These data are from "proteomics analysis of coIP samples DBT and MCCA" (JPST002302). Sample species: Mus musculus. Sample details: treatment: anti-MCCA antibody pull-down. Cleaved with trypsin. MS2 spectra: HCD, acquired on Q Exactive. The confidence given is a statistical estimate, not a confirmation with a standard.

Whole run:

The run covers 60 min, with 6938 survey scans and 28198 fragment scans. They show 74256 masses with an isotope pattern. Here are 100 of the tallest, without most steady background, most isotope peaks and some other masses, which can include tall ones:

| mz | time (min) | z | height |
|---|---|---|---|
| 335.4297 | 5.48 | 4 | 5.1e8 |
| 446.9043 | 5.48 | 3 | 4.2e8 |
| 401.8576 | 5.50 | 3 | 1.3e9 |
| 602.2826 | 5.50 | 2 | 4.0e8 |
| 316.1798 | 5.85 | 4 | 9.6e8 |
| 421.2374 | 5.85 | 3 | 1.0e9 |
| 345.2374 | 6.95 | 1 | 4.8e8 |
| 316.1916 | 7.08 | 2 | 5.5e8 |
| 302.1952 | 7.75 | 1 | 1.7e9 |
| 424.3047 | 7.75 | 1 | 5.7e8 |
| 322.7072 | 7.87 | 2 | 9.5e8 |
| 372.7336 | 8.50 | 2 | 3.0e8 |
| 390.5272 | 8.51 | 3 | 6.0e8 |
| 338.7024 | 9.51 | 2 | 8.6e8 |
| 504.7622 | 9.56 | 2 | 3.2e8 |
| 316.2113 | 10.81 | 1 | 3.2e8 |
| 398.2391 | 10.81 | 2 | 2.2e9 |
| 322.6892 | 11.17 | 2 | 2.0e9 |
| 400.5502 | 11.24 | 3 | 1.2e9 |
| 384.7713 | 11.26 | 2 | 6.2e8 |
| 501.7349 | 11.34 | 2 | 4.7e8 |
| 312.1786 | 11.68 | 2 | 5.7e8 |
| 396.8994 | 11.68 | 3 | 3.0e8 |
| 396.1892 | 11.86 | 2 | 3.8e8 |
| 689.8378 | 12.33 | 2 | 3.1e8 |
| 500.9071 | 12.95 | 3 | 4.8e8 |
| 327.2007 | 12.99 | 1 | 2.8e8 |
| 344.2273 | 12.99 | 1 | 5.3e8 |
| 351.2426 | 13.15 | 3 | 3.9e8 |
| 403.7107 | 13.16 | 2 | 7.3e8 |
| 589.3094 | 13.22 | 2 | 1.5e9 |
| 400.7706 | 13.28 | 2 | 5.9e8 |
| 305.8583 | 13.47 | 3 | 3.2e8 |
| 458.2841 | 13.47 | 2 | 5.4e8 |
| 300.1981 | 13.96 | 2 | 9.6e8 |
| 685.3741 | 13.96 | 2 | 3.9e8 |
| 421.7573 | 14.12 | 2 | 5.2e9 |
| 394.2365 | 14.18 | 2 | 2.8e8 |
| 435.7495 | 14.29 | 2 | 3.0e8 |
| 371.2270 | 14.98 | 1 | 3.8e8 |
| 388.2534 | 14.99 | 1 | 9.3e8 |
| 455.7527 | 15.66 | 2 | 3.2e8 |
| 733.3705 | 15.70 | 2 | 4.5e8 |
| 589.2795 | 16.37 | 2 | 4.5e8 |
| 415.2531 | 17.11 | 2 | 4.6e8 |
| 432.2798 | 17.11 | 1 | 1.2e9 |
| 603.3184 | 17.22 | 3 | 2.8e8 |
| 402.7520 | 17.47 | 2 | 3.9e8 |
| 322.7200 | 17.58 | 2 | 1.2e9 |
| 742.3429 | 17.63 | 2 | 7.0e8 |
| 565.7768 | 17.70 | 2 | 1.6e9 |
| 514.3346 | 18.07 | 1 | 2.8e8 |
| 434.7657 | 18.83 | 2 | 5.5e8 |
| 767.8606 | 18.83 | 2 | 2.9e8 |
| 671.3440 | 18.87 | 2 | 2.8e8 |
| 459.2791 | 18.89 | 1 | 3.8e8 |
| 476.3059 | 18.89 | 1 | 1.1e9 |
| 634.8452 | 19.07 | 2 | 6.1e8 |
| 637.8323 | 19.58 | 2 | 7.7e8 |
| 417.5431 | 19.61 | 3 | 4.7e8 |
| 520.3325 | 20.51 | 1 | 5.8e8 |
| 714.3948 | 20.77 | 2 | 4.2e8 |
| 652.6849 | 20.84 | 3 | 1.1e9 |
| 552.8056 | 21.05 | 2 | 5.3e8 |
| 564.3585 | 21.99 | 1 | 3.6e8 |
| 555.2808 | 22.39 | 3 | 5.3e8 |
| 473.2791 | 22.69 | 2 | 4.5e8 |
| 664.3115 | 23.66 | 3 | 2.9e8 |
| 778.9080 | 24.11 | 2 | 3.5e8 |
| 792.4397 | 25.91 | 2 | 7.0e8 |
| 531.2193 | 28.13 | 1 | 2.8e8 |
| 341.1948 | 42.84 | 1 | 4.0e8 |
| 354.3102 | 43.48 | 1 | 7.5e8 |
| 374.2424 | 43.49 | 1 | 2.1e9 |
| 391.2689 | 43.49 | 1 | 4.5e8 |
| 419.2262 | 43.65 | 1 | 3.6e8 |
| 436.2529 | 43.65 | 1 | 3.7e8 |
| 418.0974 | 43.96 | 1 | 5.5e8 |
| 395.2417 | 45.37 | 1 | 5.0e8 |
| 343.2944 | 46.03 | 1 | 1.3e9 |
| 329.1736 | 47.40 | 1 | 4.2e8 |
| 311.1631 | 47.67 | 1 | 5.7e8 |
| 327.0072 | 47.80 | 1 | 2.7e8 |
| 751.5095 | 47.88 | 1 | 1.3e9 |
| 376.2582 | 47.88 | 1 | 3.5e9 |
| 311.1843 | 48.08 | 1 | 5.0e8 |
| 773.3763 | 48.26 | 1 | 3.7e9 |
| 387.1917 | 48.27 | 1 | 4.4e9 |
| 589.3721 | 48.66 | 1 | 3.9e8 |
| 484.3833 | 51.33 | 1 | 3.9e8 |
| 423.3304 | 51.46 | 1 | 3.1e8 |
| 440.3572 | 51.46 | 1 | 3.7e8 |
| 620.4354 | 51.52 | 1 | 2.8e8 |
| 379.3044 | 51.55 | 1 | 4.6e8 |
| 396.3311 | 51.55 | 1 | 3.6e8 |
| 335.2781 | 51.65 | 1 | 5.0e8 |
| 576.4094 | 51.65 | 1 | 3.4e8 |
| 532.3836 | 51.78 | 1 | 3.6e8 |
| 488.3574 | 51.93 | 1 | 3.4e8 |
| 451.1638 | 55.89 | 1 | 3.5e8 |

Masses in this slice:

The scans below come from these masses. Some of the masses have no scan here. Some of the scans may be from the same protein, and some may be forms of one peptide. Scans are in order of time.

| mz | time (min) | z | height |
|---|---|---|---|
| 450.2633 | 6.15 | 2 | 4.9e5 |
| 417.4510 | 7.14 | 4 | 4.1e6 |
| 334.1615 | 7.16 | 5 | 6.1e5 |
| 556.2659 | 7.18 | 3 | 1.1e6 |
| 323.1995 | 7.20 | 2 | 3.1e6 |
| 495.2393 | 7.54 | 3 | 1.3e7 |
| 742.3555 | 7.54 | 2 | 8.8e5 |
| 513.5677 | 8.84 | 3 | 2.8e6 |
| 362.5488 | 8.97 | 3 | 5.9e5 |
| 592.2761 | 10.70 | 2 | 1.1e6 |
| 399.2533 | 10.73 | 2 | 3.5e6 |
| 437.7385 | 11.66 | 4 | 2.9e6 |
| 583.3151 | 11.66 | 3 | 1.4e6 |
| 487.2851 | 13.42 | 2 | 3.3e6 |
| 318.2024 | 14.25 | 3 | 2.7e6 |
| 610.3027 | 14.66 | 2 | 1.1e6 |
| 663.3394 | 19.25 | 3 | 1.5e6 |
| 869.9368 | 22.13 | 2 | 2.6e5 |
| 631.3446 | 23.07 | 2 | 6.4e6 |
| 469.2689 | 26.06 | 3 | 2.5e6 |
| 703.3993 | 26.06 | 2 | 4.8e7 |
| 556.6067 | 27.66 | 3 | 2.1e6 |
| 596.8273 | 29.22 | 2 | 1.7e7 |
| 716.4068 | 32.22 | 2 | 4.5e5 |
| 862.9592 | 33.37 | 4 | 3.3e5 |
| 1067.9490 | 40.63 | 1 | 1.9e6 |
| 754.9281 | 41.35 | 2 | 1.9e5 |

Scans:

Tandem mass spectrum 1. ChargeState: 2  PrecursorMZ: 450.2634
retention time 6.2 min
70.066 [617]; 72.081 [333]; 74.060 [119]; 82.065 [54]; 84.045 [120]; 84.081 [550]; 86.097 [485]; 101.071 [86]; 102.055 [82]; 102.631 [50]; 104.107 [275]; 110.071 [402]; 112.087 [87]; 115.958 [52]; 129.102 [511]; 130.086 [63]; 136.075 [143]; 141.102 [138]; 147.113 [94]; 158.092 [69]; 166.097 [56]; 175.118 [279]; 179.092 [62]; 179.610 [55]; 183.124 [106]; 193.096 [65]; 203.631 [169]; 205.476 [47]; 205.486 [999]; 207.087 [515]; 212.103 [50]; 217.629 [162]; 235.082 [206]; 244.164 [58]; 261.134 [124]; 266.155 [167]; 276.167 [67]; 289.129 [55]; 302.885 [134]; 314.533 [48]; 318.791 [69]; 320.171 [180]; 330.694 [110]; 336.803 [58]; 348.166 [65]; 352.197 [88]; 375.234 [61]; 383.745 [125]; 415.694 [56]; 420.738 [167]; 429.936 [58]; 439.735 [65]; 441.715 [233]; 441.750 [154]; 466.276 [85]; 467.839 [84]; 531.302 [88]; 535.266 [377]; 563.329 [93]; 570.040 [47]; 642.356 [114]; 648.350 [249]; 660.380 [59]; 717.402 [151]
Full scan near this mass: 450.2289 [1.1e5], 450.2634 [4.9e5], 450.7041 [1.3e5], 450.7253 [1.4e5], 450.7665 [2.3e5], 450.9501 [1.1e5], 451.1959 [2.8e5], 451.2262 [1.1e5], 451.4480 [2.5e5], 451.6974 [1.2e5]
Sequences that fit: {"[Delta:H(2)C(2)]-RGPPPPPR": "strong"}
What each peak is: y1 = 175.12, y4 = 466.28, y5 = 563.33, y6 = 660.38, y6++ = 330.69, y7 = 717.40, b1 = 183.12, b4++ = 217.63, b5 = 531.30, b5++ = 266.16, y1-NH3 = 158.09, y3-NH3 = 352.20, b3-NH3 = 320.17, p-NH3++ = 441.75, immonium P = 70.07, immonium R-NH3 = 112.09

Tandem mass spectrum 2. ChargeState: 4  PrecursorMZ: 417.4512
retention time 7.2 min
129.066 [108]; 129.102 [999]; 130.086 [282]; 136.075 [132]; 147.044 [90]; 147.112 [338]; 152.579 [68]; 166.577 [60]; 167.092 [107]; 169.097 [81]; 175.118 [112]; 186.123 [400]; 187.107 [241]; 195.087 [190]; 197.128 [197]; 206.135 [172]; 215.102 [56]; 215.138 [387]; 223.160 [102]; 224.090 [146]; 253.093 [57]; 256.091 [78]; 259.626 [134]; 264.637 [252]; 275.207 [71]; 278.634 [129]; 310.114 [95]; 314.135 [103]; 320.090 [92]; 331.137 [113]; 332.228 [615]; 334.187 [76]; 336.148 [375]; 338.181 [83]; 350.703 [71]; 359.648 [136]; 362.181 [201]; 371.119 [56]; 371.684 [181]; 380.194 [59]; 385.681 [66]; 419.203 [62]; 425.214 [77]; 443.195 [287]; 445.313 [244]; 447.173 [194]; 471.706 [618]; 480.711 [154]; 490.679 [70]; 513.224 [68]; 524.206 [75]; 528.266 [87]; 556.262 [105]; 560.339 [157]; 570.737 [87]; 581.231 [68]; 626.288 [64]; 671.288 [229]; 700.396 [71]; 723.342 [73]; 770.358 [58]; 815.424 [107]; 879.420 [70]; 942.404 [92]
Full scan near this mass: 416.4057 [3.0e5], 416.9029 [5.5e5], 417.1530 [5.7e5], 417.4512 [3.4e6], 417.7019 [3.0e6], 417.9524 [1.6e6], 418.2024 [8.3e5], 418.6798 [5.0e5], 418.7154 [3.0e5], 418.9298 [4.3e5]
Sequences that fit: {"EIHGHDVDGM[Oxidation]DLGKK": "very strong"}
What each peak is: y1 = 147.11, y2 = 275.21, y3 = 332.23, y4 = 445.31, y4++ = 223.16, y5 = 560.34, y8 = 879.42, b3 = 380.19, b9++ = 480.71, y1-H2O = 129.10, y1-NH3 = 130.09, y7-CH4SO = 700.40, y8-CH4SO = 815.42, b3-H2O = 362.18, b4-H2O = 419.20, b5-H2O = 556.26, b5-H2O++ = 278.63, b6-H2O = 671.29, b6-H2O++ = 336.15, b7-H2O = 770.36, b7-H2O++ = 385.68, b8-H2O++ = 443.20, b9-H2O = 942.40, b9-H2O++ = 471.71, a2 = 215.14, HG-CO internal = 167.09, GK internal = 186.12, DV-CO internal = 187.11, HG internal = 195.09, DV internal = 215.10, HD internal = 253.09, GHD internal = 310.11, DGM[Oxidation] internal = 320.09, HGHD internal = 447.17

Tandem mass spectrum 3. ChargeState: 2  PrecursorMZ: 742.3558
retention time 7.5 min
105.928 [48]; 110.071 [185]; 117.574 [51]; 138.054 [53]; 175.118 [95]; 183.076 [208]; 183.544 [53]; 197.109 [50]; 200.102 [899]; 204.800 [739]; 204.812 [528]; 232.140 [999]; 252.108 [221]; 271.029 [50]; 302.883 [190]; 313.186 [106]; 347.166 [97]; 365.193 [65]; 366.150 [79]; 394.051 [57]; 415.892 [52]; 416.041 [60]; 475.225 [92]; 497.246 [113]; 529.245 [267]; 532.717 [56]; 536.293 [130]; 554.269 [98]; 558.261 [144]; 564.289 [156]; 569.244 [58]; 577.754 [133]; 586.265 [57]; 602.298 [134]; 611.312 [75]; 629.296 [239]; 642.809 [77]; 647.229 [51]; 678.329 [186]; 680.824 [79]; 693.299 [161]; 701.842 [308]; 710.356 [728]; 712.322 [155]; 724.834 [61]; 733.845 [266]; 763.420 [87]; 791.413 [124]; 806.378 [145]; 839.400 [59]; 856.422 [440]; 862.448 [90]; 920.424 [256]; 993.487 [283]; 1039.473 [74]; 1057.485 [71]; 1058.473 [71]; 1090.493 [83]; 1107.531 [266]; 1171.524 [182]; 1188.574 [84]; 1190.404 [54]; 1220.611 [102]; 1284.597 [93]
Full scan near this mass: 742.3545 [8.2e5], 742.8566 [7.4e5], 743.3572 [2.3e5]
Sequences that fit: {"AQINHNIAM[Oxidation]QN[Deamidated]GR": "very strong"}
What each peak is: y1 = 175.12, y2 = 232.14, y3 = 347.17, y4 = 475.23, y6 = 693.30, y7 = 806.38, y8 = 920.42, y9 = 1057.49, y9++ = 529.25, y10 = 1171.52, y10++ = 586.27, y11 = 1284.60, y11++ = 642.81, b2 = 200.10, b3 = 313.19, b5 = 564.29, b6 = 678.33, b7 = 791.41, b8 = 862.45, y5-CH4SO = 558.26, y6-CH4SO = 629.30, y8-CH4SO = 856.42, y9-CH4SO = 993.49, y9-CH4SO++ = 497.25, y10-CH4SO = 1107.53, y10-CH4SO++ = 554.27, y10-NH3++ = 577.75, y11-CH4SO = 1220.61, b2-NH3 = 183.08, b11-CH4SO = 1188.57, a5 = 536.29, a7 = 763.42, p-CH4SO++ = 710.36, p-NH3++ = 733.85, NH internal = 252.11, INH internal = 365.19, NHN internal = 366.15, immonium H = 110.07

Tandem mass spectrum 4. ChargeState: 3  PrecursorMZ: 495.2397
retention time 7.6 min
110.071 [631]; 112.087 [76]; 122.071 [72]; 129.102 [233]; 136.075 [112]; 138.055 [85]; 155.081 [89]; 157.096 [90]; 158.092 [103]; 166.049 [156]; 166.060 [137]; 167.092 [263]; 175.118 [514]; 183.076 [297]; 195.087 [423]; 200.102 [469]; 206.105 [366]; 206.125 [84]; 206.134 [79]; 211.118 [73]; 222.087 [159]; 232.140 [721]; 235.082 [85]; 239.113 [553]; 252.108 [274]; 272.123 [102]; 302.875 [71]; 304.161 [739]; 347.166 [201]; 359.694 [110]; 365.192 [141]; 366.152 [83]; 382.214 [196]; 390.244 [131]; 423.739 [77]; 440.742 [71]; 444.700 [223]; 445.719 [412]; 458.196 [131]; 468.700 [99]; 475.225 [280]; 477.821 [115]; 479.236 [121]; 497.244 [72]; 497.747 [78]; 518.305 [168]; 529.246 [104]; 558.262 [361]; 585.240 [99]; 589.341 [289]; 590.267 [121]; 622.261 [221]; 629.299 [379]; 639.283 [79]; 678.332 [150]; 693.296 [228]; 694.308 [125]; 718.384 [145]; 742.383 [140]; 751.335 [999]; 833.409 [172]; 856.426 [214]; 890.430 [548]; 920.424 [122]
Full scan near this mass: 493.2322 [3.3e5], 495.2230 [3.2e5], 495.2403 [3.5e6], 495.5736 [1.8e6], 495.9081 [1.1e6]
The same neutral mass as scan 3, in a different charge state and at about the same time. The peaks in common include scan 3's b6, y1, y2, y3, y4, y6, y8 and y9++.
Sequences that fit: {"AQINHNIAM[Oxidation]QN[Deamidated]GR": "very strong"}
What each peak is: y1 = 175.12, y2 = 232.14, y3 = 347.17, y4 = 475.23, y5 = 622.26, y6 = 693.30, y8 = 920.42, y9++ = 529.25, b2 = 200.10, b6 = 678.33, y1-NH3 = 158.09, y4-NH3 = 458.20, y5-CH4SO = 558.26, y6-CH4SO = 629.30, y7-CH4SO = 742.38, y8-CH4SO = 856.43, y9-CH4SO++ = 497.24, b2-NH3 = 183.08, INH internal = 365.19, NHN internal = 366.15, INHN internal = 479.24, immonium H = 110.07, immonium R-NH3 = 112.09, y9-CH4SO++ M+1 = 497.75

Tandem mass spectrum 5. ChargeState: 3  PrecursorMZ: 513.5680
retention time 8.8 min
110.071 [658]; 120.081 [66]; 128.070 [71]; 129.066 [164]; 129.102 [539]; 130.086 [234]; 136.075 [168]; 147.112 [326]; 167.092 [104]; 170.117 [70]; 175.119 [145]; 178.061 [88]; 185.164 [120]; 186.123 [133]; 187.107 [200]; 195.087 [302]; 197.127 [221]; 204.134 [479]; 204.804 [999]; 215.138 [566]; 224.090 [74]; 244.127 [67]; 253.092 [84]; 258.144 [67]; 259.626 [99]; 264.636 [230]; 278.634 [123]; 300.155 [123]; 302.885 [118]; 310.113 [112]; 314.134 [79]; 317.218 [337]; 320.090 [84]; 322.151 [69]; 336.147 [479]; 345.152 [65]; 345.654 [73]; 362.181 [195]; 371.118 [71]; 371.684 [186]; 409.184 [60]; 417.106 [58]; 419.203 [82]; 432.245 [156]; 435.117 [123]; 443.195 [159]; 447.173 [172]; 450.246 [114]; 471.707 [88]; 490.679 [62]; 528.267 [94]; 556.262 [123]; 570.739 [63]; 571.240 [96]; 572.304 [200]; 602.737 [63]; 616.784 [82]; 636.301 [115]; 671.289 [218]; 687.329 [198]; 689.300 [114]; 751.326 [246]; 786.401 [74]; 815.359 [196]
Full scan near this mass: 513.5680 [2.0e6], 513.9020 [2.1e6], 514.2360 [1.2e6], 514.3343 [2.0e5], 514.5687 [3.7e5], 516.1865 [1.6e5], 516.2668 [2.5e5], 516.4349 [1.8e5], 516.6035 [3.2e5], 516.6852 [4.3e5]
Compared with scan 2, the neutral mass is about 128.09 Da lighter. Shared peaks include that scan's y1. Shifted by that mass: scan 2's y3 to 204.13 (y2 here), y4 to 317.22 (y3 here), y5 to 432.25 (y4 here), y8 to 751.33 (y7 here).
Sequences that fit: {"EIHGHDVDGM[Oxidation]DLGK": "very strong"}
What each peak is: y1 = 147.11, y2 = 204.13, y3 = 317.22, y4 = 432.25, y6 = 636.30, y7 = 751.33, b6 = 689.30, b6++ = 345.15, y1-H2O = 129.10, y1-NH3 = 130.09, y2-H2O = 186.12, y2-NH3 = 187.11, y6-CH4SO = 572.30, y7-CH4SO = 687.33, y8-CH4SO = 786.40, b3-H2O = 362.18, b4-H2O = 419.20, b5-H2O = 556.26, b5-H2O++ = 278.63, b6-H2O = 671.29, b6-H2O++ = 336.15, b8-H2O++ = 443.20, b9-H2O++ = 471.71, b11-H2O++ = 602.74, a2 = 215.14, HG-CO internal = 167.09, HG internal = 195.09, HD internal = 253.09, GHD internal = 310.11, DGM[Oxidation] internal = 320.09, GHDV internal = 409.18, DGM[Oxidation]D internal = 435.12, HGHD internal = 447.17, immonium H = 110.07

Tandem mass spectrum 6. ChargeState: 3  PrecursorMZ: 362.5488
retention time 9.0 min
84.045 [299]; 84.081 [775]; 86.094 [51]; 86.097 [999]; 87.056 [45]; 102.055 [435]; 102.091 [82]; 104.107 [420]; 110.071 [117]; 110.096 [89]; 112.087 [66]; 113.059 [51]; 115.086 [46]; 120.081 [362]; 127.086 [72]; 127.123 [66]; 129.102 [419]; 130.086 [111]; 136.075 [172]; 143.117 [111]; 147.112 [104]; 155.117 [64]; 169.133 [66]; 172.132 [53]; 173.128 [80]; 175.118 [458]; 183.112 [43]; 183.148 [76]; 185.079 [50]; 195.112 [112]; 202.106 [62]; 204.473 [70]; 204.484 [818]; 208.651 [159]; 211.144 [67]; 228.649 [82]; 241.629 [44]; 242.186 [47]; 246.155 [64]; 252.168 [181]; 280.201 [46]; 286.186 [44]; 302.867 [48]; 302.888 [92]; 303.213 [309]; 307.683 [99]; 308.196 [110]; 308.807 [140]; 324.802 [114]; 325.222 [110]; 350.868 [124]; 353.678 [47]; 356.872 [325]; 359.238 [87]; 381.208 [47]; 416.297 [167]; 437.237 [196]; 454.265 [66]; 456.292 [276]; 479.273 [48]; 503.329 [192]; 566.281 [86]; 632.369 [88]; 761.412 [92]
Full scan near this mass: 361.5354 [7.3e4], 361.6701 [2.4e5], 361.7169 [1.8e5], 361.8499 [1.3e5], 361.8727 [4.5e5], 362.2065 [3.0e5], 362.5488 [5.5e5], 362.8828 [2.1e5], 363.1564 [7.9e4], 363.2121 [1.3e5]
Sequences that fit: {"[Delta:H(2)C(2)]-KGIEESLKR": "weak"}
What each peak is: y1 = 175.12, y2 = 303.21, y3 = 416.30, y3++ = 208.65, y4 = 503.33, y4++ = 252.17, y5 = 632.37, y6 = 761.41, y6++ = 381.21, b1 = 155.12, b3 = 325.22, b4 = 454.27, y2-NH3 = 286.19, y5-H2O++ = 307.68, b2-NH3 = 195.11, b3-NH3 = 308.20, b4-NH3 = 437.24, b5-NH3 = 566.28, a1 = 127.12, p-NH3+++ = 356.87, immonium E-H2O = 84.05, immonium K-NH3 = 84.08, immonium L/I = 86.10, immonium E = 102.06, immonium R-NH3 = 112.09

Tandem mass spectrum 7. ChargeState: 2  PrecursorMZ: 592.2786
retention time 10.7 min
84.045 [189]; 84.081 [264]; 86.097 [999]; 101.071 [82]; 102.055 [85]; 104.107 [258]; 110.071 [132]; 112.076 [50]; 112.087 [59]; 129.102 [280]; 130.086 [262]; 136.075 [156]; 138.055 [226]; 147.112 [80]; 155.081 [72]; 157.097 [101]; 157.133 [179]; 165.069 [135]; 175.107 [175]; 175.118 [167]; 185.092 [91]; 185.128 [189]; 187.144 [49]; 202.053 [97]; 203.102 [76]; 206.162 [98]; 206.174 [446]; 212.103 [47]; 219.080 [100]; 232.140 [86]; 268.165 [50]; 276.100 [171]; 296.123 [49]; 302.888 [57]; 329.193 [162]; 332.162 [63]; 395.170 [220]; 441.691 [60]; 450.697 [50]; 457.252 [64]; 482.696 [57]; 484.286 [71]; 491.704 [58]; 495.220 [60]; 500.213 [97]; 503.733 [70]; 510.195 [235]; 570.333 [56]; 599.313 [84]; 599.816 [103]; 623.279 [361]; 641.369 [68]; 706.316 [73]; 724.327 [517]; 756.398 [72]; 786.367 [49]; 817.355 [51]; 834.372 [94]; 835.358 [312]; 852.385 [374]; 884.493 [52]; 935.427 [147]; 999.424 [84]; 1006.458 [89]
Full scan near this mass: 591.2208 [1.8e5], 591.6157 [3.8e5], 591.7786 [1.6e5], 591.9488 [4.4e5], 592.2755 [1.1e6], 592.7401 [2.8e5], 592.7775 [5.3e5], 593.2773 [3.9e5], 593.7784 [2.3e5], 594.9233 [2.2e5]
Sequences that fit: {"IAM[Oxidation]QTLDM[Dioxidation]GR": "strong"}
What each peak is: y1 = 175.12, y2 = 232.14, y3 = 395.17, y4 = 510.20, y5 = 623.28, y6 = 724.33, y7 = 852.39, y8 = 999.42, y8++ = 500.21, b2 = 185.13, b3 = 332.16, y6-H2O = 706.32, y7-H2O = 834.37, y7-NH3 = 835.36, y8-CH4SO = 935.43, y8-NH3++ = 491.70, y9-CH4SO = 1006.46, b3-CH4SO = 268.17, a2 = 157.13, AM[Oxidation] internal = 219.08, M[Oxidation]Q internal = 276.10, immonium Q-NH3 = 84.05, immonium L/I = 86.10, immonium Q = 101.07, immonium R-NH3 = 112.09

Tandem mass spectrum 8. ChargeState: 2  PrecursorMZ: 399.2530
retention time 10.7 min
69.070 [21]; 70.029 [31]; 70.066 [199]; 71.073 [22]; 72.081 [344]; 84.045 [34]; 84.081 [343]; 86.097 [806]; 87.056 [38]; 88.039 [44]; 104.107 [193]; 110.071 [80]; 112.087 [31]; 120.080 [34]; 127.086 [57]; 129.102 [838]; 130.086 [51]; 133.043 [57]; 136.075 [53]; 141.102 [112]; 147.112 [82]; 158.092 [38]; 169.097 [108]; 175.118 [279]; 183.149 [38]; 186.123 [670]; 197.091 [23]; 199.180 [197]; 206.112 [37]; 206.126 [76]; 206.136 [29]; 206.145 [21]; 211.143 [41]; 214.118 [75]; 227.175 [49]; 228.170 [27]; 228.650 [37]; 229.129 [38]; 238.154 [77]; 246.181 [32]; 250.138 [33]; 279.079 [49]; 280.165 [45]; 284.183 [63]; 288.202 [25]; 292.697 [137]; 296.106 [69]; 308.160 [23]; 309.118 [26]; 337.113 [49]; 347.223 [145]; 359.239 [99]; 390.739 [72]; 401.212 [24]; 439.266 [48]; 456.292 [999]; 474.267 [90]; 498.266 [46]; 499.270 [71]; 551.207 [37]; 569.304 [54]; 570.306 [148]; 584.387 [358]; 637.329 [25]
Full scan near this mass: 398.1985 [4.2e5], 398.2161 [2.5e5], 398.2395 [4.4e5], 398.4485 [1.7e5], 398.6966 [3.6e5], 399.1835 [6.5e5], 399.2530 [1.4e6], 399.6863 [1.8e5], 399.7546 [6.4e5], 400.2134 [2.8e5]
Sequences that fit: {"NVKPLAR": "moderate"}
What each peak is: y1 = 175.12, y3 = 359.24, y4 = 456.29, y4++ = 228.65, y5 = 584.39, y5++ = 292.70, b2 = 214.12, b4 = 439.27, y1-NH3 = 158.09, y2-NH3 = 229.13, y5-NH3++ = 284.18, b2-NH3 = 197.09, a1 = 87.06, a2 = 186.12, p-NH3++ = 390.74, PL-CO internal = 183.15, PL internal = 211.14, VK internal = 228.17, immonium P = 70.07, immonium V = 72.08, immonium K-NH3 = 84.08, immonium L/I = 86.10, immonium R-NH3 = 112.09

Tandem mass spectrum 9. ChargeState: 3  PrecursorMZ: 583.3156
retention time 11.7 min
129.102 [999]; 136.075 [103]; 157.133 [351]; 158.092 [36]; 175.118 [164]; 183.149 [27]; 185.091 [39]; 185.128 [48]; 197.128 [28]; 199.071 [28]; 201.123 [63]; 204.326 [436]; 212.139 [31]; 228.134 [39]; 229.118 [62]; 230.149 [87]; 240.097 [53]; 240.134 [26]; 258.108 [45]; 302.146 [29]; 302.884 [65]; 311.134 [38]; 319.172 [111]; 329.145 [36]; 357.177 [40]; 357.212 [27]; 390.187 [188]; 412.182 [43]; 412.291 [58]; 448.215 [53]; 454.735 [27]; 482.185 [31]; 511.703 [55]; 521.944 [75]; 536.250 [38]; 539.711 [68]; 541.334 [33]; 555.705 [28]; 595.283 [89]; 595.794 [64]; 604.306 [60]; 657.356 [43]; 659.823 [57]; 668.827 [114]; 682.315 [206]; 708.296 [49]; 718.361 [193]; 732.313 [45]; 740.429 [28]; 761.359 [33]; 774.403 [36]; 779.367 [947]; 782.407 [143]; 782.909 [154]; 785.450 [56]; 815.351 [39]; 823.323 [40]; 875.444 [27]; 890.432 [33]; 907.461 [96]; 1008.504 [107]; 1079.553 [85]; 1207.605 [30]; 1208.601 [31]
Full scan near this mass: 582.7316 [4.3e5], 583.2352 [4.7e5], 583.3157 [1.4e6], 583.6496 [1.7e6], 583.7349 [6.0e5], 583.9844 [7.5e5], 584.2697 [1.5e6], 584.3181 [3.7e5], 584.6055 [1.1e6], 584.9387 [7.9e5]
Sequences that fit: {"AIKVEQATKPSFESGR": "very strong"}
What each peak is: y1 = 175.12, y3 = 319.17, y4 = 448.22, y5 = 595.28, y6 = 682.32, y7 = 779.37, y7++ = 390.19, y8 = 907.46, y9 = 1008.50, y10 = 1079.55, y11 = 1207.61, y11++ = 604.31, y12++ = 668.83, y13++ = 718.36, y14++ = 782.41, y14+++ = 521.94, b2 = 185.13, b4 = 412.29, b5 = 541.33, b7 = 740.43, y1-NH3 = 158.09, y3-NH3 = 302.15, y7-H2O = 761.36, y8-NH3 = 890.43, y11-NH3++ = 595.79, y12-H2O++ = 659.82, a2 = 157.13, PS internal = 185.09, TK-H2O internal = 212.14, TK internal = 230.15, EQ-H2O internal = 240.10, EQ internal = 258.11, EQA-H2O internal = 311.13, EQA internal = 329.15, VEQ internal = 357.18, y14++ M+1 = 782.91, y11 M+1 = 1208.60
Probably co-isolated: VEKPVVEM[Oxidation]DGDEMTR [z=3] - b2 = 229.12, b3 = 357.21, y4 = 536.25, y6 = 708.30, y7 = 823.32

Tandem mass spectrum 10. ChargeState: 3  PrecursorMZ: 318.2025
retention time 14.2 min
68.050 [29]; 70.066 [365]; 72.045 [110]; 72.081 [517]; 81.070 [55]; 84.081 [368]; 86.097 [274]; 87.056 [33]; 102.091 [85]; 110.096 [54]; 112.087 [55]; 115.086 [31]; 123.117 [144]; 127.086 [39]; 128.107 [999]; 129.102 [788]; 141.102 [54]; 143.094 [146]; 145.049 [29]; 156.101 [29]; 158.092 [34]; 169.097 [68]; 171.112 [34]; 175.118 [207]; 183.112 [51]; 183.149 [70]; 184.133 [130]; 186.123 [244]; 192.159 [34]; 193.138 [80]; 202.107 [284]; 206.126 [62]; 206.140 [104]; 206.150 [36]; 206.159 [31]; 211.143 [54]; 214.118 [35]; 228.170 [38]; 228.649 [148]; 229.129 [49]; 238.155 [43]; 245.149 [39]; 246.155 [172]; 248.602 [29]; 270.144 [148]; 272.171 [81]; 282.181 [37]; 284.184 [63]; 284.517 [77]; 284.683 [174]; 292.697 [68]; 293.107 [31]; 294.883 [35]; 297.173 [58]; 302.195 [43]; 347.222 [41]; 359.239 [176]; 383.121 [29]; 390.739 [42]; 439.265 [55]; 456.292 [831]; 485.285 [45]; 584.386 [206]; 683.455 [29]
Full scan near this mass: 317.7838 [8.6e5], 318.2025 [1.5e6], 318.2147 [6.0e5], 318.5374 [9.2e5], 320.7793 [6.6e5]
Sequences that fit: {"[Acetyl]-LNVKPLAR": "strong"}
What each peak is: y1 = 175.12, y2 = 246.16, y3 = 359.24, y4 = 456.29, y4++ = 228.65, y5 = 584.39, y5++ = 292.70, y6 = 683.46, b1 = 156.10, b2 = 270.14, y1-NH3 = 158.09, y2-NH3 = 229.13, y4-NH3 = 439.27, y5-NH3++ = 284.18, y7-NH3++ = 390.74, a1 = 128.11, PL-CO internal = 183.15, NV-CO internal = 186.12, PL internal = 211.14, NV internal = 214.12, VK internal = 228.17, PLA internal = 282.18, immonium P = 70.07, immonium V = 72.08, immonium K-NH3 = 84.08, immonium L/I = 86.10, immonium N = 87.06, immonium R-NH3 = 112.09

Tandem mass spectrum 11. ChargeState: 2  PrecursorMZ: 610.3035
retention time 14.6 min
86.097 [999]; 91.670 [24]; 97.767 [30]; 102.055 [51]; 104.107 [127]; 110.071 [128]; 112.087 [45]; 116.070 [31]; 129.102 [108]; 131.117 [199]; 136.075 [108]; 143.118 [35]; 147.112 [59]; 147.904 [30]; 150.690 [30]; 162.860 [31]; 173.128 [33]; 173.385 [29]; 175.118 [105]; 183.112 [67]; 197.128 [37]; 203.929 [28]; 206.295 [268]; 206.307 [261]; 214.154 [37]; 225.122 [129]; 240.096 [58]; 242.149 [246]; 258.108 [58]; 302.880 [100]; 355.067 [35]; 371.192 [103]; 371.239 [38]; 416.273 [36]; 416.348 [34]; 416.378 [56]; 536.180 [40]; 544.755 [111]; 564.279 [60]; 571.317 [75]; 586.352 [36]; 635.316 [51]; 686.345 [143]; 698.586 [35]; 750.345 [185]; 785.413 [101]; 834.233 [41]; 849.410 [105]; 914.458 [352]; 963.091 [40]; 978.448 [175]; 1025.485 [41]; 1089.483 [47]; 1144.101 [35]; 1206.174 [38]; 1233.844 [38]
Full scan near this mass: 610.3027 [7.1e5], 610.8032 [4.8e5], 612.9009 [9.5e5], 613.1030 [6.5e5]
Sequences that fit: {"IQEVDAQ[Deamidated]M[Oxidation]LR": "very strong"}
What each peak is: y1 = 175.12, y4 = 564.28, y5 = 635.32, y6 = 750.35, y7 = 849.41, y8 = 978.45, b2 = 242.15, b3 = 371.19, y3-CH4SO = 371.24, y5-CH4SO = 571.32, y6-CH4SO = 686.35, y7-CH4SO = 785.41, y8-CH4SO = 914.46, y9-NH3 = 1089.48, y9-H2O++ = 544.76, b2-NH3 = 225.12, a2 = 214.15, QE-H2O internal = 240.10, QE internal = 258.11, immonium L/I = 86.10, immonium E = 102.06, immonium R-NH3 = 112.09

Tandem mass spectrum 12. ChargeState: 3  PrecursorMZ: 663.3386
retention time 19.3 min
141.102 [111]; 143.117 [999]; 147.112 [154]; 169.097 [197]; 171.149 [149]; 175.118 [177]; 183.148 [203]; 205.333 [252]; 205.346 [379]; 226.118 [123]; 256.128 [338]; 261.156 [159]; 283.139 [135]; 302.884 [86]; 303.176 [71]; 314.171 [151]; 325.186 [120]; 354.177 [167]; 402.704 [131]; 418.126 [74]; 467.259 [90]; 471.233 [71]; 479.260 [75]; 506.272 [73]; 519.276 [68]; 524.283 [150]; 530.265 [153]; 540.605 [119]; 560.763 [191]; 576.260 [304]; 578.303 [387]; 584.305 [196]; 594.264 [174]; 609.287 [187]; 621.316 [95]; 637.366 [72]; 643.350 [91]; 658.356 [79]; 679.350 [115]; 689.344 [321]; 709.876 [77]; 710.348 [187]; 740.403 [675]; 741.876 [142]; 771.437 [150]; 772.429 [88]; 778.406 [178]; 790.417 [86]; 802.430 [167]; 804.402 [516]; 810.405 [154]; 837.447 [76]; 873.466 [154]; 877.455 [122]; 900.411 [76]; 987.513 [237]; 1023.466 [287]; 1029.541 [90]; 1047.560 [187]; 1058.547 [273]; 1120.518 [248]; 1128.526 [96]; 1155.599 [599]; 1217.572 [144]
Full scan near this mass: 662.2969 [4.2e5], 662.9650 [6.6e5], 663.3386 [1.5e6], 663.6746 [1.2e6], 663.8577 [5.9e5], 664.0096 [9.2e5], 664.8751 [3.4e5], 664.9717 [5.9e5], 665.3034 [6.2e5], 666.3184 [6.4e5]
Sequences that fit: {"[Acetyl]-VNIHGGAVSLGHPIGM[Oxidation]SGAR": "moderate"}
What each peak is: y1 = 175.12, y3 = 303.18, y6 = 594.26, y7++ = 354.18, y8 = 804.40, y8++ = 402.70, y9++ = 471.23, y16++ = 741.88, y17++ = 810.41, y17+++ = 540.61, y18+++ = 578.30, b2 = 256.13, b4 = 506.27, b8 = 790.42, b9 = 877.46, b11 = 1047.56, b11++ = 524.28, y6-CH4SO = 530.27, y6-H2O = 576.26, y7-CH4SO = 643.35, y7-H2O = 689.34, y8-CH4SO = 740.40, y16-CH4SO++ = 709.88, y17-CH4SO++ = 778.41, b11-H2O = 1029.54

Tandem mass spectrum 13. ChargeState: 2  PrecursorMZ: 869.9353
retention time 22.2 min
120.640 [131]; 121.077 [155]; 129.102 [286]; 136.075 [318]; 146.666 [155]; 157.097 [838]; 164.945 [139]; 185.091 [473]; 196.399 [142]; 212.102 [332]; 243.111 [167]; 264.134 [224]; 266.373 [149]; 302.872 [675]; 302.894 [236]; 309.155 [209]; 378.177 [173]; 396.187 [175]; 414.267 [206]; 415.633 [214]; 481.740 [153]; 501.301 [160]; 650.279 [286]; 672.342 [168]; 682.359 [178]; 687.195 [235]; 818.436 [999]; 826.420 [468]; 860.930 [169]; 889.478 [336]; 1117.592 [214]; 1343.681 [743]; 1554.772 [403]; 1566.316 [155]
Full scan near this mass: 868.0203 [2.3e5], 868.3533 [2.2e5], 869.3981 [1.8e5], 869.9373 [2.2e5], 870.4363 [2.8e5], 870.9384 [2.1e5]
Sequences that fit: {"SPPNPEN[Deamidated]IAPGYSGPLK": "very strong"}
What each peak is: y4 = 414.27, y5 = 501.30, y8 = 818.44, y9 = 889.48, y11 = 1117.59, y13 = 1343.68, y13++ = 672.34, y15 = 1554.77, y16++ = 826.42, b2 = 185.09, b4 = 396.19, y1-H2O = 129.10, b3-H2O = 264.13, b4-H2O = 378.18, a2 = 157.10, p-H2O++ = 860.93, PN internal = 212.10, PPN internal = 309.16, PPNPEN[Deamidated] internal = 650.28, immonium Y = 136.08

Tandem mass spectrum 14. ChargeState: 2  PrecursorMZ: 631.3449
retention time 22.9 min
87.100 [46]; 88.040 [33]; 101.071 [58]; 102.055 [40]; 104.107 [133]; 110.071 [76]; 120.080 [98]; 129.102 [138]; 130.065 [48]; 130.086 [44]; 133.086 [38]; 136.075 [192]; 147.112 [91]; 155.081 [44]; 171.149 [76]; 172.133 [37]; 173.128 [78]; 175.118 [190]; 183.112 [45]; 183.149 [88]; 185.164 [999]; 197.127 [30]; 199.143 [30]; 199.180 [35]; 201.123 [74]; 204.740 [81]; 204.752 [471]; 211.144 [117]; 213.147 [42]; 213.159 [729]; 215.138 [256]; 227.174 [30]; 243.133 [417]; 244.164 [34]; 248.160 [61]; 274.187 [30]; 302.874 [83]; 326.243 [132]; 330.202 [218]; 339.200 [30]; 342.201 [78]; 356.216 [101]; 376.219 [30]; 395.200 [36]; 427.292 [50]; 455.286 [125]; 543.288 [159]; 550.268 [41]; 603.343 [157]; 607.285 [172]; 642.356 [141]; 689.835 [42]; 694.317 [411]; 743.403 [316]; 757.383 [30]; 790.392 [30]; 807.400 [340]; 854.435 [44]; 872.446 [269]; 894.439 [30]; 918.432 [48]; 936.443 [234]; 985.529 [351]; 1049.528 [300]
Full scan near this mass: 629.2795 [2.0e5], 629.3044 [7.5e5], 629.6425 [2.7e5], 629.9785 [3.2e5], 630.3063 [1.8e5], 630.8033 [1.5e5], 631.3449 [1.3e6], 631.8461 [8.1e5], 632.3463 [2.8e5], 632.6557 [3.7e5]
Sequences that fit: {"LVLELSGEM[Oxidation]VR": "very strong"}
What each peak is: y1 = 175.12, y2 = 274.19, y4 = 550.27, y5 = 607.29, y6 = 694.32, y7 = 807.40, y8 = 936.44, y9 = 1049.53, b2 = 213.16, b3 = 326.24, b4 = 455.29, y5-CH4SO = 543.29, y7-CH4SO = 743.40, y7-H2O++ = 395.20, y8-CH4SO = 872.45, y8-H2O = 918.43, y9-CH4SO = 985.53, a2 = 185.16, a4 = 427.29, LS-CO internal = 173.13, LS-H2O internal = 183.11, LS internal = 201.12, LE-CO internal = 215.14, LE internal = 243.13, VLE internal = 342.20, LEL internal = 356.22, immonium E = 102.06

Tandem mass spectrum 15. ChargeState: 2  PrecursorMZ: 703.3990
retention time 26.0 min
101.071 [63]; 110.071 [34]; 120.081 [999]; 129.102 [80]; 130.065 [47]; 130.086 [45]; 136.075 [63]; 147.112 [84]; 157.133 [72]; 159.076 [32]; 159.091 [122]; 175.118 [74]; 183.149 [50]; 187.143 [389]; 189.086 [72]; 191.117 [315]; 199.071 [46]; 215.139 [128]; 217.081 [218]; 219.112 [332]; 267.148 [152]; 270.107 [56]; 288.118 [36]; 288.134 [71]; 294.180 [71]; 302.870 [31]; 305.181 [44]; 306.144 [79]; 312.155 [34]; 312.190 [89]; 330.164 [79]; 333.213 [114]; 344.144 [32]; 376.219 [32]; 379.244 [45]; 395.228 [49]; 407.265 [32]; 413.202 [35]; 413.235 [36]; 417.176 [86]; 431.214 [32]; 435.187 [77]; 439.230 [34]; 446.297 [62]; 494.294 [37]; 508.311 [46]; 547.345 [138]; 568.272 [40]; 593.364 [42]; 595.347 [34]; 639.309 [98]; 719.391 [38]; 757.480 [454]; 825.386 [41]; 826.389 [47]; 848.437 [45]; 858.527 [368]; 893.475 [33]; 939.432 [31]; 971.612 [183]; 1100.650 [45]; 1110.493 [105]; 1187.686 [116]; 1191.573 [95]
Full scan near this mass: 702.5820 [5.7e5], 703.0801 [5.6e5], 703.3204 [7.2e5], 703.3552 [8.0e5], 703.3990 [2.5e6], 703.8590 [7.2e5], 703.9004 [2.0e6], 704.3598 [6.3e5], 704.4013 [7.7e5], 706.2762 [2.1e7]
Sequences that fit: {"FASEITPITISVK": "very strong"}
What each peak is: y1 = 147.11, y3 = 333.21, y4 = 446.30, y5 = 547.35, y7 = 757.48, y7++ = 379.24, y8 = 858.53, y9 = 971.61, y10 = 1100.65, y11 = 1187.69, b2 = 219.11, b3 = 306.14, b4 = 435.19, y1-H2O = 129.10, y1-NH3 = 130.09, b3-H2O = 288.13, b4-H2O = 417.18, a2 = 191.12, AS internal = 159.08, IT-CO internal = 187.14, SE-CO internal = 189.09, SE-H2O internal = 199.07, IT internal = 215.14, SE internal = 217.08, ASE-H2O internal = 270.11, ASE internal = 288.12, ITP-H2O internal = 294.18, SEI-H2O internal = 312.16, ITP internal = 312.19, SEI internal = 330.16, SEIT internal = 431.21, immonium F = 120.08

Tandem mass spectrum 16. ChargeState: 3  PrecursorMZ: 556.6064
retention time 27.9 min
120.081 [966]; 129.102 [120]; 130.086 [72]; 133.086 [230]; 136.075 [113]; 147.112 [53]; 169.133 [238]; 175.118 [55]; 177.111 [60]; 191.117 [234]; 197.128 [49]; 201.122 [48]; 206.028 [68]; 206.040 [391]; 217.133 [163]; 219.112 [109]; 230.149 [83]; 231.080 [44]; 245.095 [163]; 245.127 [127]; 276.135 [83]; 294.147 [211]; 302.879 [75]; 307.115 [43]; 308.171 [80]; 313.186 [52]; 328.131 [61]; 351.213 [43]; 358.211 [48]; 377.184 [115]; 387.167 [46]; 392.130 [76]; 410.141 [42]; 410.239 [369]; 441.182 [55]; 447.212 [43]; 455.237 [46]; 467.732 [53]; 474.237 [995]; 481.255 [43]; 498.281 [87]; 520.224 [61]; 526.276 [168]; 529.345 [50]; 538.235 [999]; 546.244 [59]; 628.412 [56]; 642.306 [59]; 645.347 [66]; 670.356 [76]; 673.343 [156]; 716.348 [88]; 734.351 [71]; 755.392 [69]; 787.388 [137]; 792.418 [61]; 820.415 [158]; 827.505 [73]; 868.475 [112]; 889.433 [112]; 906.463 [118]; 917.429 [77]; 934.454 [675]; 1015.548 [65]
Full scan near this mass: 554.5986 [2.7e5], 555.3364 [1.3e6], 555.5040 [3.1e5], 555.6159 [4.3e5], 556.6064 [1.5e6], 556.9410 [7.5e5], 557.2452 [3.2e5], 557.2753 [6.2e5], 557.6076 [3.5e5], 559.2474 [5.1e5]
Sequences that fit: {"FAGLHFFNPVPM[Oxidation]M[Oxidation]K": "very strong"}
What each peak is: y1 = 147.11, y2 = 294.15, y3 = 441.18, y4 = 538.24, y6 = 734.35, b2 = 219.11, b3 = 276.14, b5 = 526.28, b6 = 673.34, b7 = 820.42, b8 = 934.45, b8++ = 467.73, y1-H2O = 129.10, y1-NH3 = 130.09, y2-CH4SO = 230.15, y3-CH4SO = 377.18, y4-CH4SO = 474.24, y4-H2O = 520.22, y6-CH4SO = 670.36, b8-NH3 = 917.43, a2 = 191.12, a5 = 498.28, a6 = 645.35, a7 = 792.42, a8 = 906.46, PV-CO internal = 169.13, PV internal = 197.13, PM[Oxidation] internal = 245.10, GLH internal = 308.17, PM[Oxidation]M[Oxidation] internal = 392.13, GLHF internal = 455.24, HFFN internal = 546.24, immonium F = 120.08

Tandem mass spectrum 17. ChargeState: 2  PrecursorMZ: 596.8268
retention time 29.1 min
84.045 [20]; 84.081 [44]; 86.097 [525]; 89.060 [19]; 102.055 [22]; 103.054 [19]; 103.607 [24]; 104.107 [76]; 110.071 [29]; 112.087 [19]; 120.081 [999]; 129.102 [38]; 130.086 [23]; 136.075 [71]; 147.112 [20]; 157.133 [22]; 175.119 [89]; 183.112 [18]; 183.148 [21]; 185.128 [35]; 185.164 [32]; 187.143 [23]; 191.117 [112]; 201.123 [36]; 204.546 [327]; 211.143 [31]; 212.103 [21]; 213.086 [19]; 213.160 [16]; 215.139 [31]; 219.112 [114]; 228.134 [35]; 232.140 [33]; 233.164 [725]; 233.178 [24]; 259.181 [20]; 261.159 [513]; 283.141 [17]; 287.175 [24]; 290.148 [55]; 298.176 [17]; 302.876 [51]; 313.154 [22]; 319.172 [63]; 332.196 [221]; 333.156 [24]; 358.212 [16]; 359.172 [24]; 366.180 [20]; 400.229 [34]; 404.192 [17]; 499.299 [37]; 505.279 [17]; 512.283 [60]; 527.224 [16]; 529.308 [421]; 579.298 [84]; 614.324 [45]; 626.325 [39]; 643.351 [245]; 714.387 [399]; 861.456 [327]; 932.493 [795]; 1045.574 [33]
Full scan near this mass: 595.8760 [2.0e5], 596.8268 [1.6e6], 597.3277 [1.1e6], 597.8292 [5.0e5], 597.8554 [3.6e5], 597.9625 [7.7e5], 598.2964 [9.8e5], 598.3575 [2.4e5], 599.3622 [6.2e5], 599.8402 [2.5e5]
Sequences that fit: {"FLAFANPLSGR": "very strong"}
What each peak is: y1 = 175.12, y2 = 232.14, y3 = 319.17, y5 = 529.31, y6 = 643.35, y7 = 714.39, y8 = 861.46, y9 = 932.49, y10 = 1045.57, b2 = 261.16, b3 = 332.20, y5-NH3 = 512.28, y6-NH3 = 626.33, a2 = 233.16, LA-CO internal = 157.13, LS-H2O internal = 183.11, PL-CO internal = 183.15, LA internal = 185.13, AF-CO internal = 191.12, LS internal = 201.12, PL internal = 211.14, NP internal = 212.10, AF internal = 219.11, ANP internal = 283.14, AFA internal = 290.15, PLS internal = 298.18, FAN internal = 333.16, AFAN internal = 404.19, immonium L/I = 86.10, immonium R-NH3 = 112.09, immonium F = 120.08

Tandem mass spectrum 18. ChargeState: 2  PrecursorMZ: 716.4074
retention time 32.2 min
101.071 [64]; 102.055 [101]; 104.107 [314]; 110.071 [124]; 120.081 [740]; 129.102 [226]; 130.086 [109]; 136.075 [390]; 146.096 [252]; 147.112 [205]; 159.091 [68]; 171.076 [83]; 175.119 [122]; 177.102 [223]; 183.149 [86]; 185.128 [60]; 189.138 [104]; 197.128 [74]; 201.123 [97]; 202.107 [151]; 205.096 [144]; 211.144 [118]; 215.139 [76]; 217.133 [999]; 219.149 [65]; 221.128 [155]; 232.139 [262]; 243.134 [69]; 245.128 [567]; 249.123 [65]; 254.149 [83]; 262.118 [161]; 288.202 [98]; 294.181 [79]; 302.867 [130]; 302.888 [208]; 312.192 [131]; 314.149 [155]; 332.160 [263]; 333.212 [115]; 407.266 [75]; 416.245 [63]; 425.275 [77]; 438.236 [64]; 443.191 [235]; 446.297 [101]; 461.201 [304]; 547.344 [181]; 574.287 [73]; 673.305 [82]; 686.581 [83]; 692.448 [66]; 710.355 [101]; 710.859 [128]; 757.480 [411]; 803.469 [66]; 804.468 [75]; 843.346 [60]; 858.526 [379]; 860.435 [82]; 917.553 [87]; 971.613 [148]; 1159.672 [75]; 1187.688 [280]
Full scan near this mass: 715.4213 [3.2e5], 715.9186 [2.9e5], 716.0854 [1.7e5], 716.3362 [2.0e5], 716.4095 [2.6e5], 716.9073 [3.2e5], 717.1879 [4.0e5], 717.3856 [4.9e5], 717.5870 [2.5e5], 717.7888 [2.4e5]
Relative to scan 15, the neutral mass is about 26.02 Da heavier. Recurring here: that scan's y1, y3, y4, y5, y7, y8, y9 and y11. Shifted by that mass: that scan's b2 to 245.13, b3 to 332.16, b4 to 461.20.
Sequences that fit: {"[Delta:H(2)C(2)]-FASEITPITISVK": "strong"}
What each peak is: y1 = 147.11, y3 = 333.21, y4 = 446.30, y5 = 547.34, y7 = 757.48, y8 = 858.53, y9 = 971.61, y11 = 1187.69, b2 = 245.13, b3 = 332.16, b4 = 461.20, b5 = 574.29, y1-H2O = 129.10, y1-NH3 = 130.09, b3-H2O = 314.15, b4-H2O = 443.19, a1 = 146.10, a2 = 217.13, PI-CO internal = 183.15, IT-H2O internal = 197.13, IS internal = 201.12, PI internal = 211.14, IT internal = 215.14, EI internal = 243.13, ITP-H2O internal = 294.18, ITP internal = 312.19, ITPI internal = 425.28, immonium E = 102.06, immonium F = 120.08

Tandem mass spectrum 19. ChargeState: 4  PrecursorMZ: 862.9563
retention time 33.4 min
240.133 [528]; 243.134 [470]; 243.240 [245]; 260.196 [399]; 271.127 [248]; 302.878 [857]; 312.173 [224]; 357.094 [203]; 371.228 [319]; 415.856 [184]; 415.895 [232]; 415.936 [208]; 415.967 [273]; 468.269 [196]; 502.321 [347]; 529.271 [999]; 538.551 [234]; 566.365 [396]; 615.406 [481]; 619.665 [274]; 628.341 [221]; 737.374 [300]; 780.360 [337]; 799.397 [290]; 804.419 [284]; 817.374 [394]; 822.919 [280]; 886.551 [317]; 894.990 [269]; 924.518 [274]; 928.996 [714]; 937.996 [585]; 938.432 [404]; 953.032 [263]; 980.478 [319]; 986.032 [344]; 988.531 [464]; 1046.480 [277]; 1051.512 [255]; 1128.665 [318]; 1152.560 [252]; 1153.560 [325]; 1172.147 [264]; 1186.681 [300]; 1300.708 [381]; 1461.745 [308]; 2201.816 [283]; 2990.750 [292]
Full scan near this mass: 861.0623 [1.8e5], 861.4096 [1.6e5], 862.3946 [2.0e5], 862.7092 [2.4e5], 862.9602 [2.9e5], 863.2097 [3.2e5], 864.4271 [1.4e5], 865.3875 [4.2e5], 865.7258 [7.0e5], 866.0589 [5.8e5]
Sequences that fit: {"IVVHM[Oxidation]AHALKPGEFGLASIC[Carbamidomethyl]N[Deamidated]GGGGASALLIEKL as its M+1 isotope": "strong"}
What each peak is: y2 = 260.20, y4 = 502.32, y5 = 615.41, y8 = 886.55, y12 = 1128.67, y14 = 1300.71, b7 = 804.42, b9 = 988.53, b18++ = 938.00, y3-H2O = 371.23, b18-H2O++ = 929.00, b19-NH3++ = 986.03

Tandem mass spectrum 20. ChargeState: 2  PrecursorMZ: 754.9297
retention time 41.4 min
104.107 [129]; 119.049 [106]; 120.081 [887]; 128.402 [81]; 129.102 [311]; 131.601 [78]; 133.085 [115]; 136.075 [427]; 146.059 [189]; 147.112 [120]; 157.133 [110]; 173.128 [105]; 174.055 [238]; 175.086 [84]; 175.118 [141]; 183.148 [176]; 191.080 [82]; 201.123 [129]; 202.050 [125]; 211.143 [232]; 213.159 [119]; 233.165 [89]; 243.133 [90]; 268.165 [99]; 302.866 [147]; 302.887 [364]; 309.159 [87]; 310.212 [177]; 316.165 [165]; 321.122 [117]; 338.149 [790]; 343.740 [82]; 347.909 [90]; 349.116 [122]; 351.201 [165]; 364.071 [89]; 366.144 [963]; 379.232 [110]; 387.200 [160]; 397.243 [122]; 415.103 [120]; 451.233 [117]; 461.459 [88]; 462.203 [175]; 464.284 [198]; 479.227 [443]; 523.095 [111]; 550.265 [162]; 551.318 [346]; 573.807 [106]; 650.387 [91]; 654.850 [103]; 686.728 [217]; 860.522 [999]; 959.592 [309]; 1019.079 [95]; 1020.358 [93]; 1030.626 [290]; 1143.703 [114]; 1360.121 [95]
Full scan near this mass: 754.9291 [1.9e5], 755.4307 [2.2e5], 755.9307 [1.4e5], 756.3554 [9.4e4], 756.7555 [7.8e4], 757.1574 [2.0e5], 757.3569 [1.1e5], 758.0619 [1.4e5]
Sequences that fit: {"W[Dioxidation]FLAVPLVSLGFK": "strong"}
What each peak is: y1 = 147.11, y3 = 351.20, y4 = 464.28, y5 = 551.32, y6 = 650.39, y8 = 860.52, y9 = 959.59, y10 = 1030.63, y11 = 1143.70, b2 = 366.14, b3 = 479.23, b4 = 550.27, y1-H2O = 129.10, a1 = 191.08, a2 = 338.15, a3 = 451.23, SL-CO internal = 173.13, PL-CO internal = 183.15, SL internal = 201.12, PL internal = 211.14, LV internal = 213.16, AVP internal = 268.17, VPL internal = 310.21, PLVS internal = 397.24, immonium F = 120.08

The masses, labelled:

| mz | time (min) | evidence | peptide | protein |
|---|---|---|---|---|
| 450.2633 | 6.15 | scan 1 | [Delta:H(2)C(2)]-RGPPPPPR | Rbmxl1 (or a close relative) |
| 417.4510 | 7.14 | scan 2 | EIHGHDVDGM[Oxidation]DLGKK | Myoz2 |
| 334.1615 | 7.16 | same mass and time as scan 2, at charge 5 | EIHGHDVDGM[Oxidation]DLGKK | Myoz2 |
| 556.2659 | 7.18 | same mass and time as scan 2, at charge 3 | EIHGHDVDGM[Oxidation]DLGKK | Myoz2 |
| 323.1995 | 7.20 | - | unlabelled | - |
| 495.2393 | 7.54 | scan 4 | AQINHNIAM[Oxidation]QN[Deamidated]GR | Myoz2 |
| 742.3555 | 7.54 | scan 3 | AQINHNIAM[Oxidation]QN[Deamidated]GR | Myoz2 |
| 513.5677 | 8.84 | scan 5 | EIHGHDVDGM[Oxidation]DLGK | Myoz2 |
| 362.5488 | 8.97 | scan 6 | [Delta:H(2)C(2)]-KGIEESLKR (only a guess) | Hadh, if the peptide is right |
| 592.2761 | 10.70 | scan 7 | IAM[Oxidation]QTLDM[Dioxidation]GR | Acads |
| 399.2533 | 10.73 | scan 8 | NVKPLAR (uncertain) | Acat1, if the peptide is right |
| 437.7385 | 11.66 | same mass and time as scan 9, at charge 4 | AIKVEQATKPSFESGR | Rbmxl1 (or a close relative) |
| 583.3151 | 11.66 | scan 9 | AIKVEQATKPSFESGR | Rbmxl1 (or a close relative) |
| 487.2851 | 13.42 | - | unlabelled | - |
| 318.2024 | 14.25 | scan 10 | [Acetyl]-LNVKPLAR | Acat1 |
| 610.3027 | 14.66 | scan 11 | IQEVDAQ[Deamidated]M[Oxidation]LR | Uqcrc1 |
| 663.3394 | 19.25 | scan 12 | [Acetyl]-VNIHGGAVSLGHPIGM[Oxidation]SGAR (uncertain) | Acat1, if the peptide is right |
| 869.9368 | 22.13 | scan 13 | SPPNPEN[Deamidated]IAPGYSGPLK | Myoz2 |
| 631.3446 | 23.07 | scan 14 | LVLELSGEM[Oxidation]VR | Ndufs2 |
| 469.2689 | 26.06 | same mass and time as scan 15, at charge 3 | FASEITPITISVK | Acat1 |
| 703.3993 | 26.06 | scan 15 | FASEITPITISVK | Acat1 |
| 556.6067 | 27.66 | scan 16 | FAGLHFFNPVPM[Oxidation]M[Oxidation]K | Hadh |
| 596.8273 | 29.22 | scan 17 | FLAFANPLSGR | Myoz2 |
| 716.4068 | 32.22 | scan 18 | [Delta:H(2)C(2)]-FASEITPITISVK | Acat1 |
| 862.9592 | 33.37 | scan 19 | IVVHM[Oxidation]AHALKPGEFGLASIC[Carbamidomethyl]N[Deamidated]GGGGASALLIEKL as its M+1 isotope | Acat1 |
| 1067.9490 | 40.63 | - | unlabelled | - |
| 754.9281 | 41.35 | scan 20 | W[Dioxidation]FLAVPLVSLGFK | Ndufa9 |

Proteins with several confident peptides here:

- Scans 1 and 9: 2 peptides of RNA binding motif protein, X-linked-like-1 (Rbmxl1, Q91VM5). These scans cover residues 78-101 of its 388 residues. Each could also come from a close relative.
- Scans 2, 3, 4, 5, 13 and 17: 5 peptides of Myozenin-2 (Myoz2, Q9JJW5). These scans cover residues 21-35, 79-91, 116-132 and 219-229 of its 264 residues.
- Scans 10, 15, 18 and 19: 3 peptides of Acetyl-CoA acetyltransferase, mitochondrial (Acat1, Q8QZT1). These scans cover residues 228-240, 301-308 and 391-424 of its 424 residues. Scans 8 and 12 may belong here too.